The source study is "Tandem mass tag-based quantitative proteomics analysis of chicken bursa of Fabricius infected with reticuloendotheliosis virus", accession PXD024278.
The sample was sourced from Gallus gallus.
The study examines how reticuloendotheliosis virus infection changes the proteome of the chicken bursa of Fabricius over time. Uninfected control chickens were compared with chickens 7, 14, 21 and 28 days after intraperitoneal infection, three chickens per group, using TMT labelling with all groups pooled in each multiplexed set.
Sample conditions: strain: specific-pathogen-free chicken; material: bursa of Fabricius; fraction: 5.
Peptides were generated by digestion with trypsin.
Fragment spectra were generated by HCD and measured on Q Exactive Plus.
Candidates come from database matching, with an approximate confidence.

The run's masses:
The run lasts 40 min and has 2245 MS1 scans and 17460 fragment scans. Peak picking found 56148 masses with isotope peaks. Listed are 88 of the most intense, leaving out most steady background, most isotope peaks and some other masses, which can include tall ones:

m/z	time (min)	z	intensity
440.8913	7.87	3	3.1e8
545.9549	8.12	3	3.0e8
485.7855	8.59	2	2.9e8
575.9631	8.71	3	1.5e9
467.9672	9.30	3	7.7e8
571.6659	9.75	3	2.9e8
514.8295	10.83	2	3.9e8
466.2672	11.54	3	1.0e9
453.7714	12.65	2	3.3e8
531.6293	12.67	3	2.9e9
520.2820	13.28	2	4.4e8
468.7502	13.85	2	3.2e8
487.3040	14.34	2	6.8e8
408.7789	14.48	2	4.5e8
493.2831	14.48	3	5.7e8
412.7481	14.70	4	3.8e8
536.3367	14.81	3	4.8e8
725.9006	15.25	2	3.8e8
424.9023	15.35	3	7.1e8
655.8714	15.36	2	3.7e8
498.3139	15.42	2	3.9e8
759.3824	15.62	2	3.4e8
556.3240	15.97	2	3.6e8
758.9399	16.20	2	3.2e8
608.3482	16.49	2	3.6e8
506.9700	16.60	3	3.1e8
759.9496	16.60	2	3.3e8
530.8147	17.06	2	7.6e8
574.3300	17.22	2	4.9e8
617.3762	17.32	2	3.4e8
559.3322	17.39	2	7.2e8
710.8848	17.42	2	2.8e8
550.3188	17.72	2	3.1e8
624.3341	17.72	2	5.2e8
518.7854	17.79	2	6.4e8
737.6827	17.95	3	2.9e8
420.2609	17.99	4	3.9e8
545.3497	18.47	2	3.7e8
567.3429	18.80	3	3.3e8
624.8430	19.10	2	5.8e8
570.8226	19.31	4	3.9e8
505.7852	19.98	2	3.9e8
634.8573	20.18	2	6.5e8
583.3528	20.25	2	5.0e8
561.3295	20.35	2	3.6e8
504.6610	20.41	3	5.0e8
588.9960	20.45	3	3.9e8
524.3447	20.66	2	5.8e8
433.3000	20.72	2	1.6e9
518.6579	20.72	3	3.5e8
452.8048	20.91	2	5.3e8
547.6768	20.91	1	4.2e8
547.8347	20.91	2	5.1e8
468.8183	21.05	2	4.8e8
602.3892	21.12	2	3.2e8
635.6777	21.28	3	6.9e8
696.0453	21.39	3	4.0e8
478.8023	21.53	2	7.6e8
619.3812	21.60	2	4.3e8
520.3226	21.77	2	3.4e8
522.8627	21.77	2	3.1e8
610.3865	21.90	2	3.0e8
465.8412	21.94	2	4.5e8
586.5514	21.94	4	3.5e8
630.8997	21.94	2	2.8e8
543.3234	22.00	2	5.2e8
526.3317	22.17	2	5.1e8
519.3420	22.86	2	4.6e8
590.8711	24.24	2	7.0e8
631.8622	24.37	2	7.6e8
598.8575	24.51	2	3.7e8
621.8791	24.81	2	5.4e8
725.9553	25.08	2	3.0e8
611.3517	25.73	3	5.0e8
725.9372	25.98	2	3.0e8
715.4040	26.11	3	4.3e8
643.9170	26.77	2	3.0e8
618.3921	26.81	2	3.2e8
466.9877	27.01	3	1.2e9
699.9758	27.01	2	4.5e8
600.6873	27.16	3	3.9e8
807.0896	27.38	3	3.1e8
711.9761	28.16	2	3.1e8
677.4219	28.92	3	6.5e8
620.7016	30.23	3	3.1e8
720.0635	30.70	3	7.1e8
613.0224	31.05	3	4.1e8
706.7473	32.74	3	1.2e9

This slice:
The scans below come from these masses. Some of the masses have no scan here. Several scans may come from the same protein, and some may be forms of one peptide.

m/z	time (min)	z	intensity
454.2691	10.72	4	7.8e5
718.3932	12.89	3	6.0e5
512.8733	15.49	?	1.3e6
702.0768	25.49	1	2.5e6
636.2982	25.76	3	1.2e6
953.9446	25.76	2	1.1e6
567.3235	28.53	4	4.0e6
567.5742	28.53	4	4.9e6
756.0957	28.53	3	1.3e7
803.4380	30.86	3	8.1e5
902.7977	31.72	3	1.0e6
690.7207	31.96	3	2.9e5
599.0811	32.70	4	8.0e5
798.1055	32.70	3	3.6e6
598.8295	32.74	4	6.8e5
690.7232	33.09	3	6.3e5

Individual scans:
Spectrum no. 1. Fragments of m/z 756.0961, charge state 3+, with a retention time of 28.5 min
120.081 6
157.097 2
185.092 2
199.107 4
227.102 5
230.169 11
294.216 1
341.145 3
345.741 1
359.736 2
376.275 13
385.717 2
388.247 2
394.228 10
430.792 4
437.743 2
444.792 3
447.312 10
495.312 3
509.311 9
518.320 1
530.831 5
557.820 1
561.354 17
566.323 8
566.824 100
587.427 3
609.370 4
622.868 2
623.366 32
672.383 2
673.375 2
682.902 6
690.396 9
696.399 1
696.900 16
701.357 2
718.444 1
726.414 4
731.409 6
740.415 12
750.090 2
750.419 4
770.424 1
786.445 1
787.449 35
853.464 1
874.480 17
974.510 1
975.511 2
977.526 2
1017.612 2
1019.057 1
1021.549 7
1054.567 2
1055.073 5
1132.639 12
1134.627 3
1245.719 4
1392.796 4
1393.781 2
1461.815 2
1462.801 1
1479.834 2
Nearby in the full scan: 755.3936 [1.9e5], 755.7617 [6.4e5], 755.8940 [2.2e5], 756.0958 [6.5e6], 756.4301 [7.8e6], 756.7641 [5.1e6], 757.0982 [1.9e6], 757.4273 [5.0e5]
Peak identities: immonium F at 120.081, int. SP-CO at 157.097, int. SP at 185.092, int. PE-CO at 199.107, int. PE at 227.102, tag ion at 230.169, b1^2 at 294.216, int. PEN at 341.145, b2^2 at 359.736, y1 at 376.275, y5-NH3^2 at 385.717, b3^2 at 388.247, y5^2 at 394.228, y6^2 at 437.743, b4^2 at 444.792, y2 at 447.312, b5^2 at 509.311, b6-H2O^2 at 557.820, y3 at 561.354, b6^2 at 566.824, b1 at 587.427, b7^2 at 623.366, y4-H2O at 672.383, y4-NH3 at 673.375, y4 at 690.396, b8^2 at 696.900, b9-H2O^2 at 731.409, b9^2 at 740.415, precursor-H2O^3 at 750.090, precursor-NH3^3 at 750.419, y5-NH3 at 770.424, y5 at 787.449, b11^2 at 853.464, y6 at 874.480, b5 at 1017.612, y7 at 1021.549, b6 at 1132.639, y8 at 1134.627, b7 at 1245.719, b8 at 1392.796, b9-H2O at 1461.815, b9-NH3 at 1462.801, b9 at 1479.834
Candidate sequences:
- (tmt)-K(tmt)MGLEDLFSPENAK(tmt), almost certain
From: Antithrombin-III (SERPINC1, A0A8V0YCY1)

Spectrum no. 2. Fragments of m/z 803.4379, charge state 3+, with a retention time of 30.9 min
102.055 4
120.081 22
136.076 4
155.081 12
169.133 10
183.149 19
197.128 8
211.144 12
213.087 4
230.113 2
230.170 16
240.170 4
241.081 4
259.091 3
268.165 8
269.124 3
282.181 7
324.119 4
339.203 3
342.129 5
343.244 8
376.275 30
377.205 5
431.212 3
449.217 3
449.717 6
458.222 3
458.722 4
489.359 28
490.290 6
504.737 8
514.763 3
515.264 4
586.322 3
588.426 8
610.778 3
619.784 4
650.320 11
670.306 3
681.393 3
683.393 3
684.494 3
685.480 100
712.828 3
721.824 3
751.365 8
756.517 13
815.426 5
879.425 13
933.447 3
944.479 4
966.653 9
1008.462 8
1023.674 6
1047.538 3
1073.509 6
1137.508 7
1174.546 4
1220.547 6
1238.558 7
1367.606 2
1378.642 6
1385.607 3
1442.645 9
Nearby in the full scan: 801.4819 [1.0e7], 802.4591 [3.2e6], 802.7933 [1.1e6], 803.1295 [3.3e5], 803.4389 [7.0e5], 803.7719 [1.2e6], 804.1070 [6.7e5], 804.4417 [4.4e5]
Peak identities: immonium E at 102.055, immonium F at 120.081, int. GP at 155.081, int. PV-CO at 169.133, int. PL-CO at 183.149, int. PV at 197.128, int. PL at 211.144, int. TQ at 230.113, tag ion at 230.170, int. EE-H2O at 241.081, int. EE at 259.091, int. GPL at 268.165, int. PLA at 282.181, int. GPLA at 339.203, y4^2 at 343.244, y1 at 376.275, b1 at 377.205, y2 at 489.359, b2 at 490.290, b3-CH4SO at 586.322, y3 at 588.426, b3 at 650.320, y4 at 685.480, b4 at 751.365, y5 at 756.517, b5-CH4SO at 815.426, b5 at 879.425, y7 at 966.653, b6 at 1008.462, y8 at 1023.674, b7-CH4SO at 1073.509, b7 at 1137.508, b8-H2O at 1220.547, b8 at 1238.558, b9-H2O at 1367.606, b10-CH4SO at 1378.642, b10 at 1442.645
Candidate sequences:
- (tmt)-M(ox)LC(cam)TQEETFGPLAPVIK(tmt), almost certain
From: Succinate-semialdehyde dehydrogenase (ALDH5A1, A0A1D5PFY7)

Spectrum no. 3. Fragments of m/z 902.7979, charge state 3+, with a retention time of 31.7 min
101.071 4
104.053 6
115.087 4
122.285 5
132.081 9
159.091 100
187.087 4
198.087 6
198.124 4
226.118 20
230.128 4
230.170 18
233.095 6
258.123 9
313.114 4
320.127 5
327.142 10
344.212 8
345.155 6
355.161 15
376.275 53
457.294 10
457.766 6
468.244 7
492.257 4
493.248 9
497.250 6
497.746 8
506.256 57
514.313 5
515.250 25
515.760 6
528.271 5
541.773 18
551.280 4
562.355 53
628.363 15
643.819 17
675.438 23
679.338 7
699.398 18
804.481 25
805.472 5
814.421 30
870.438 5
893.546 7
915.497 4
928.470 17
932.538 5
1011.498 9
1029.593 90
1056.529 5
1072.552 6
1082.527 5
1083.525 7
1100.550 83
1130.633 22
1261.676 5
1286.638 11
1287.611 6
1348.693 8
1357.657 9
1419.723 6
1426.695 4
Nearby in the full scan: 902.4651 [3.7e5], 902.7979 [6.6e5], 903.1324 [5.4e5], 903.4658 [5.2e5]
Peak identities: immonium Q at 101.071, immonium M at 104.053, immonium W at 159.091, int. PQ-CO at 198.124, int. PQ at 226.118, int. AW-CO at 230.128, tag ion at 230.170, int. MT at 233.095, int. AW at 258.123, int. SMT at 320.127, int. WAS-H2O at 327.142, b1 at 344.212, int. WAS at 345.155, int. PQE at 355.161, y1 at 376.275, b2 at 457.294, y5-H2O^2 at 457.766, int. PQEL at 468.244, b3 at 514.313, y2 at 562.355, b4 at 628.363, y3 at 675.438, b5 at 699.398, y4 at 804.481, b6 at 814.421, y5-NH3 at 915.497, b7 at 928.470, y5 at 932.538, b8-H2O at 1011.498, y6 at 1029.593, a9 at 1072.552, b9-H2O at 1082.527, b9-NH3 at 1083.525, b9 at 1100.550, y7 at 1130.633, y8 at 1261.676, b10 at 1286.638, y9 at 1348.693, b11 at 1357.657, y10 at 1419.723, b12-H2O at 1426.695
Candidate sequences:
- (tmt)-NLGNADNTAWASMTPQELWK(tmt) at M+1, almost certain
From: Clustered mitochondria protein homolog (CLUH, A0A8V1AMV9)

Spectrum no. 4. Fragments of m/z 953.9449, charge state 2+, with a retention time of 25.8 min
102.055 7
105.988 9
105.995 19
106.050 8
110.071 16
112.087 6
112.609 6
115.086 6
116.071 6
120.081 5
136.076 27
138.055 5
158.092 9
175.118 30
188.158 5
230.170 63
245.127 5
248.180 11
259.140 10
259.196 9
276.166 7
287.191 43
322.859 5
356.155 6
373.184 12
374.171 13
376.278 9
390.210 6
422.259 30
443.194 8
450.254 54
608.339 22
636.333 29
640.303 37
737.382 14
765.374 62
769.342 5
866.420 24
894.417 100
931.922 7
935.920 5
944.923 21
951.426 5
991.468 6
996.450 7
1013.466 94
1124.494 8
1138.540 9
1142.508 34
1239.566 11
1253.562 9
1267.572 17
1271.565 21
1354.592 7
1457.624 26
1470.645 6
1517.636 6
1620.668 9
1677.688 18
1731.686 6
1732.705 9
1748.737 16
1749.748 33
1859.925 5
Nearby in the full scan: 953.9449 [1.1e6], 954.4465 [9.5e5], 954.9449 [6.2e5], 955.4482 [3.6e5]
Peak identities: immonium E at 102.055, immonium R-NH3 at 112.087, immonium F at 120.081, immonium Y at 136.076, y1-NH3 at 158.092, y1 at 175.118, tag ion at 230.170, int. PF at 245.127, y2-NH3 at 259.140, a1 at 259.196, y2 at 276.166, b1 at 287.191, y3-NH3 at 373.184, int. EPF at 374.171, y3 at 390.210, a2 at 422.259, b2 at 450.254, a3 at 608.339, b3 at 636.333, y5 at 640.303, a4 at 737.382, b4 at 765.374, y6 at 769.342, a5 at 866.420, b5 at 894.417, b6 at 991.468, y8-NH3 at 996.450, y8 at 1013.466, y9-H2O at 1124.494, b7 at 1138.540, y9 at 1142.508, b8 at 1267.572, y11 at 1457.624
Candidate sequences:
- (tmt)-GYWEEPFESYNTR, almost certain
From: Serpin family A member 1 (SPIA1, A0A8V0Z1E6)

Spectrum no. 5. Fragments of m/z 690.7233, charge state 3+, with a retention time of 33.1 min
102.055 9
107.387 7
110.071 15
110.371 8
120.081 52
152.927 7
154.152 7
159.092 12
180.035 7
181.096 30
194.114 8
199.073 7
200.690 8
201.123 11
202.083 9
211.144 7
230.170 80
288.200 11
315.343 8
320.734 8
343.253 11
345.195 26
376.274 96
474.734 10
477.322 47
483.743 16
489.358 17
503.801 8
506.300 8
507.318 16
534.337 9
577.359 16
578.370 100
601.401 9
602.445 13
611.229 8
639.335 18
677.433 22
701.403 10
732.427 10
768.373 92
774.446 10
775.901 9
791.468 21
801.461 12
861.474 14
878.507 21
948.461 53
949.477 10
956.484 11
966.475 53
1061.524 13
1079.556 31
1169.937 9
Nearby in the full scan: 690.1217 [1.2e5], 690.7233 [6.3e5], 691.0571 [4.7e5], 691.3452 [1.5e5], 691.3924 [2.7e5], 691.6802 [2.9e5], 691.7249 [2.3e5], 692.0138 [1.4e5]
Peak identities: immonium E at 102.055, immonium F at 120.081, int. LS at 201.123, int. SN at 202.083, tag ion at 230.170, b1 at 345.195, y1 at 376.274, y2 at 477.322, y3 at 578.370, b3 at 639.335, y4 at 677.433, b4 at 768.373, y5-NH3 at 774.446, y5 at 791.468, y6-NH3 at 861.474, y6 at 878.507, b6-H2O at 948.461, b6 at 966.475, b7 at 1079.556
Candidate sequences:
- (tmt)-N(deam)FFEPTLLSNVTTK(tmt), almost certain
From: Succinate-semialdehyde dehydrogenase (ALDH5A1, A0A1D5PFY7)

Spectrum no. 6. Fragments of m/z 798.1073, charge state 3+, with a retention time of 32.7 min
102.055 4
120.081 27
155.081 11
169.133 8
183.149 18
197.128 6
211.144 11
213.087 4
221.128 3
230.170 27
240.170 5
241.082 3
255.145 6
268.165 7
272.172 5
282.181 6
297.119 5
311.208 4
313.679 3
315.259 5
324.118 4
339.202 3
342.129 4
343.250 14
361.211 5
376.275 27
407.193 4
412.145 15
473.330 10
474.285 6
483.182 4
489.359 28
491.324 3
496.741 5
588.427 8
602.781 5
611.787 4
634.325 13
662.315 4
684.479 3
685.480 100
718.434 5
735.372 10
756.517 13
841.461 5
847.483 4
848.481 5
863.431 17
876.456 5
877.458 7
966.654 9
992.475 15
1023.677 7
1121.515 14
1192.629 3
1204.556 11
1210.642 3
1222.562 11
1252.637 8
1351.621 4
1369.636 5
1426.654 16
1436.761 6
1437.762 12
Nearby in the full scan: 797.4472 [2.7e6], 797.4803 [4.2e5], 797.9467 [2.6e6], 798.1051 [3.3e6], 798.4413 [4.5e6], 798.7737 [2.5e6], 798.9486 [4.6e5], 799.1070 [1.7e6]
Against scan 2, the neutral mass is about 15.99 Da lighter. Recurring here: scan 2's y1, y2, y3, y4, y5, y7 and y8. Shifted by that mass: scan 2's b1 to 361.211, b3 to 634.325, b4 to 735.372, b5 to 863.431, b6 to 992.475.
Peak identities: immonium E at 102.055, immonium F at 120.081, int. GP at 155.081, int. PV-CO at 169.133, int. PL-CO at 183.149, int. PV at 197.128, int. PL at 211.144, tag ion at 230.170, int. GPL at 268.165, int. PLA at 282.181, int. GPLA at 339.202, b1 at 361.211, y1 at 376.275, y2 at 489.359, y3 at 588.427, b3 at 634.325, y4 at 685.480, b4 at 735.372, y5 at 756.517, b5 at 863.431, y7 at 966.654, b6 at 992.475, y8 at 1023.677, b7 at 1121.515, b8-H2O at 1204.556, b8 at 1222.562, b9-H2O at 1351.621, b9 at 1369.636, b10 at 1426.654
Candidate sequences:
- (tmt)-MLC(cam)TQEETFGPLAPVIK(tmt), almost certain
From: Succinate-semialdehyde dehydrogenase (ALDH5A1, A0A1D5PFY7)

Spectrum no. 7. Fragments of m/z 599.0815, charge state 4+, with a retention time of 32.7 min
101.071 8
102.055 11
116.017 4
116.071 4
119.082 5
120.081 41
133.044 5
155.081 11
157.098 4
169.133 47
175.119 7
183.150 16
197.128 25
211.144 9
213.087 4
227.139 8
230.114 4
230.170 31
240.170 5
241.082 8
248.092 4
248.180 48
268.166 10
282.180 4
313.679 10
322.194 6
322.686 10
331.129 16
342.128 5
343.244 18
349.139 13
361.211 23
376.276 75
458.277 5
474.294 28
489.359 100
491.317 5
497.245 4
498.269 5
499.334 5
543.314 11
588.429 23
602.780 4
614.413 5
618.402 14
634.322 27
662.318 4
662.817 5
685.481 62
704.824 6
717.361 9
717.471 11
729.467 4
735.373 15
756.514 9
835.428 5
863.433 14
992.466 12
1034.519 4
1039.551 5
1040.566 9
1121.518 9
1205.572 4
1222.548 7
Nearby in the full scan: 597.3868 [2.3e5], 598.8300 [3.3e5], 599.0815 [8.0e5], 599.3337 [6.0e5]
Peak identities: immonium Q at 101.071, immonium E at 102.055, immonium F at 120.081, immonium C(cam) at 133.044, int. GP at 155.081, int. PV-CO at 169.133, int. PL-CO at 183.150, int. PV at 197.128, int. PL at 211.144, int. TQ at 230.114, tag ion at 230.170, int. GPL at 268.166, int. PLA at 282.180, y4^2 at 343.244, b1 at 361.211, y1 at 376.276, b2 at 474.294, y2 at 489.359, y3 at 588.429, b3 at 634.322, y4 at 685.481, b4-H2O at 717.361, b4 at 735.373, y5 at 756.514, b5 at 863.433, b6 at 992.466, b7 at 1121.518
Candidate sequences:
- (tmt)-MLC(cam)TQEETFGPLAPVIK(tmt) at M+1, almost certain
From: Succinate-semialdehyde dehydrogenase (ALDH5A1, A0A1D5PFY7)

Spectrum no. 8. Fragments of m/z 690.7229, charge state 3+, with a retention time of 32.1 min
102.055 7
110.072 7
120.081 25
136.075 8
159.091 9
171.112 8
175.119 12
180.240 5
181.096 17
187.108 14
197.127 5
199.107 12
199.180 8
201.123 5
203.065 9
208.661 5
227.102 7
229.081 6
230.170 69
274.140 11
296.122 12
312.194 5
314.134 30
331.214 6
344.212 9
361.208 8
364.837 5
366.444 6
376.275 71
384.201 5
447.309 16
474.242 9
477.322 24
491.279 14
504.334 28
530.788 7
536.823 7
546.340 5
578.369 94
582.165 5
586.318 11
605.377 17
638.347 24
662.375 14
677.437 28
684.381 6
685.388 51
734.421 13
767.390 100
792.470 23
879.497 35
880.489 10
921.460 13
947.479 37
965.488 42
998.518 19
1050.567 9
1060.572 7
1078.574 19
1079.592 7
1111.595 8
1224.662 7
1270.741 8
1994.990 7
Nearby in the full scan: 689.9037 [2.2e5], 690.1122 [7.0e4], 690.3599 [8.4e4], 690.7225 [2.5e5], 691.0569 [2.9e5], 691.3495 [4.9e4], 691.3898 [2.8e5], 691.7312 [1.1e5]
Same precursor as scan 5. A modification may sit on another residue here, which would move the fragments between the two sites. Recurring here: that scan's y1, y2, y3 and y4.
Peak identities: immonium E at 102.055, immonium F at 120.081, int. PT-CO at 171.112, int. PT-H2O at 181.096, int. PT at 199.107, int. LS at 201.123, int. SN(deam) at 203.065, int. EP at 227.102, tag ion at 230.170, b1 at 344.212, y1 at 376.275, y2 at 477.322, b2 at 491.279, y3 at 578.369, b3 at 638.347, y4 at 677.437, b4 at 767.390, y5 at 792.470, y6 at 879.497, b6-H2O at 947.479, b6 at 965.488, b7-H2O at 1060.572, b7 at 1078.574
Candidate sequences:
- (tmt)-NFFEPTLLSN(deam)VTTK(tmt), highly likely
From: Succinate-semialdehyde dehydrogenase (ALDH5A1, A0A1D5PFY7)

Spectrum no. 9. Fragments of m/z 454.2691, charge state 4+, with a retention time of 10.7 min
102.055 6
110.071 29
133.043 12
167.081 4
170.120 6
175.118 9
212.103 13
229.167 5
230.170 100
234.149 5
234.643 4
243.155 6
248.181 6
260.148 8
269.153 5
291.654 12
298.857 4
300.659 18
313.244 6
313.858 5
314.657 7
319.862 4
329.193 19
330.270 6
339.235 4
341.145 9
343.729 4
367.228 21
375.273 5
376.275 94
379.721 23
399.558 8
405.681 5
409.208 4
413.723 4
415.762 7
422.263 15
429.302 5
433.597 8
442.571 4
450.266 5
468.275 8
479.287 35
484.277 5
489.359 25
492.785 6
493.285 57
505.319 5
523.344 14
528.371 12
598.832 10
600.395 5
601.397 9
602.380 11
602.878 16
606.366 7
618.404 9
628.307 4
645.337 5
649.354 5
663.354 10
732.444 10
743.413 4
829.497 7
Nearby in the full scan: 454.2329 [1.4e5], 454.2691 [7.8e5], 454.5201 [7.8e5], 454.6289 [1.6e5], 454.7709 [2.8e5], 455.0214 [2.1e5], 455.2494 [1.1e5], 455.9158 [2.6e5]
Peak identities: immonium E at 102.055, immonium H at 110.071, immonium C(cam) at 133.043, int. PN at 212.103, tag ion at 230.170, b2^2 at 234.643, b3^2 at 314.657, b4^3 at 329.193, a1 at 339.235, int. PNE at 341.145, b1 at 367.228, y1 at 376.275, b6^3 at 399.558, b7^3 at 442.571, b2-H2O at 450.266, b2 at 468.275, b4-H2O^2 at 484.277, y2 at 489.359, b4^2 at 493.285, b6^2 at 598.832, y3-H2O at 600.395, y3 at 618.404, b3 at 628.307, b7^2 at 663.354, y4 at 732.444, y5 at 829.497
Candidate sequences:
- (tmt)-HTC(cam)K(tmt)PNEIK(tmt), almost certain
From: UDP-glucose ceramide glucosyltransferase-like 1 (UGGT2, A0A8V0XQS7)

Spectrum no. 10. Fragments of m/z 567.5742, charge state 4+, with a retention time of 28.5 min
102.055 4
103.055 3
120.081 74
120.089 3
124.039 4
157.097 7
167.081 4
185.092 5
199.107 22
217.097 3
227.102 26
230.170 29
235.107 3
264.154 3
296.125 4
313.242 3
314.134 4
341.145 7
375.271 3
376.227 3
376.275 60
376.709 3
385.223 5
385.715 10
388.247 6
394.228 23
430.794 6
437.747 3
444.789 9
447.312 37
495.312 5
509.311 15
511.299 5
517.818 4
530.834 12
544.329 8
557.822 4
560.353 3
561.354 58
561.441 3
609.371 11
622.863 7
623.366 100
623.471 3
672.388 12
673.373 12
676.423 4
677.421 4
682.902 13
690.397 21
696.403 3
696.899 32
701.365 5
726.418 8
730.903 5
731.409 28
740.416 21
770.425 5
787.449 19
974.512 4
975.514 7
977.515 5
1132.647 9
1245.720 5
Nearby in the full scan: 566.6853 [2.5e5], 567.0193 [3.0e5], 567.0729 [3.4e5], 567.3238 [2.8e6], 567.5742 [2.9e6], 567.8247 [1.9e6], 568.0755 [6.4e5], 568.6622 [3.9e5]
Peak identities: immonium E at 102.055, immonium F at 120.081, int. SP-CO at 157.097, int. SP-H2O at 167.081, int. SP at 185.092, int. PE-CO at 199.107, int. FS-H2O at 217.097, int. PE at 227.102, tag ion at 230.170, int. FS at 235.107, int. SPE-H2O at 296.125, int. SPE at 314.134, int. PEN at 341.145, y1 at 376.275, y5-H2O^2 at 385.223, y5-NH3^2 at 385.715, b3^2 at 388.247, y5^2 at 394.228, y6^2 at 437.747, b4^2 at 444.789, y2 at 447.312, b5^2 at 509.311, y3-NH3 at 544.329, b6-H2O^2 at 557.822, y3 at 561.354, b7^2 at 623.366, y4-H2O at 672.388, y4-NH3 at 673.373, y4 at 690.397, b8^2 at 696.899, b9-H2O^2 at 731.409, b9^2 at 740.416, y5-NH3 at 770.425, y5 at 787.449, b6 at 1132.647, b7 at 1245.720
Candidate sequences:
- (tmt)-K(tmt)MGLEDLFSPENAK(tmt) at M+1, almost certain
From: Antithrombin-III (SERPINC1, A0A8V0YCY1)

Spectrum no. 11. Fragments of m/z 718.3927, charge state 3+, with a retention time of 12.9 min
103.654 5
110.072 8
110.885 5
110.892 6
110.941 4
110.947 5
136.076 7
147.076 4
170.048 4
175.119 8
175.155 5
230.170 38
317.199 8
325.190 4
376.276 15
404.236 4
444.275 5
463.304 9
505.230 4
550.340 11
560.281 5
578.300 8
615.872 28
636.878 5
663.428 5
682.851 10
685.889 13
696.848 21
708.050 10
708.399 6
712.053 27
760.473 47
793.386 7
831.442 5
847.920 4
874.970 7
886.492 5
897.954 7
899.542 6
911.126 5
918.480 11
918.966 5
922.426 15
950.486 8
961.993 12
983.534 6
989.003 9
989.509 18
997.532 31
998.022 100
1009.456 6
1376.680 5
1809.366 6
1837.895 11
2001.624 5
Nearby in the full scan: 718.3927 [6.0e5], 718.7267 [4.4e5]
Peak identities: tag ion at 230.170, b1 at 317.199, y1 at 376.276, b2 at 404.236, y2 at 463.304, y3 at 550.340, b4-H2O at 560.281, b4 at 578.300, y9^2 at 615.872, y4 at 663.428, b11^2 at 696.848, precursor-H2O^3 at 712.053, y5 at 760.473, b6 at 793.386, y13^2 at 831.442, y14^2 at 874.970, y6-NH3 at 899.542, y15^2 at 918.480, b7 at 922.426, b8 at 1009.456
Candidate sequences:
- (tmt)-SSSSSQESLNRPLSSK(tmt) at M+1, almost certain
From: Cytoplasmic linker associated protein 2 (CLASP2, A0A8V0Z5A1)

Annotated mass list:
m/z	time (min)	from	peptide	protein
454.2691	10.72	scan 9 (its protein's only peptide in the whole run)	(tmt)-HTC(cam)K(tmt)PNEIK(tmt)	UGGT2 (rests on one peptide)
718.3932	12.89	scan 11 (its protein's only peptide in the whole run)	(tmt)-SSSSSQESLNRPLSSK(tmt) at M+1	CLASP2 (rests on one peptide)
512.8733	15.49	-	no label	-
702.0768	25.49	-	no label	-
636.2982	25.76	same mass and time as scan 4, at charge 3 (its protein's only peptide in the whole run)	(tmt)-GYWEEPFESYNTR	SPIA1 (rests on one peptide)
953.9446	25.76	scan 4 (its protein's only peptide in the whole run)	(tmt)-GYWEEPFESYNTR	SPIA1 (rests on one peptide)
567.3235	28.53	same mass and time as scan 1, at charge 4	(tmt)-K(tmt)MGLEDLFSPENAK(tmt)	SERPINC1
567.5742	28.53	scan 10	(tmt)-K(tmt)MGLEDLFSPENAK(tmt) at M+1	SERPINC1
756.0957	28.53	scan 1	(tmt)-K(tmt)MGLEDLFSPENAK(tmt)	SERPINC1
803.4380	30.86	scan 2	(tmt)-M(ox)LC(cam)TQEETFGPLAPVIK(tmt)	ALDH5A1
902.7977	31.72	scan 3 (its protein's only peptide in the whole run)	(tmt)-NLGNADNTAWASMTPQELWK(tmt) at M+1	CLUH (rests on one peptide)
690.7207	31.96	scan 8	(tmt)-NFFEPTLLSN(deam)VTTK(tmt)	ALDH5A1
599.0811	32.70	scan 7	(tmt)-MLC(cam)TQEETFGPLAPVIK(tmt) at M+1	ALDH5A1
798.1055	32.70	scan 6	(tmt)-MLC(cam)TQEETFGPLAPVIK(tmt)	ALDH5A1
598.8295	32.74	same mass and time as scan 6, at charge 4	(tmt)-MLC(cam)TQEETFGPLAPVIK(tmt)	ALDH5A1
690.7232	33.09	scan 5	(tmt)-N(deam)FFEPTLLSNVTTK(tmt)	ALDH5A1

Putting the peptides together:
- Scans 2, 5, 6, 7 and 8: 2 peptides of Succinate-semialdehyde dehydrogenase (ALDH5A1, A0A1D5PFY7). These scans cover residues 431-461 of its 548 residues.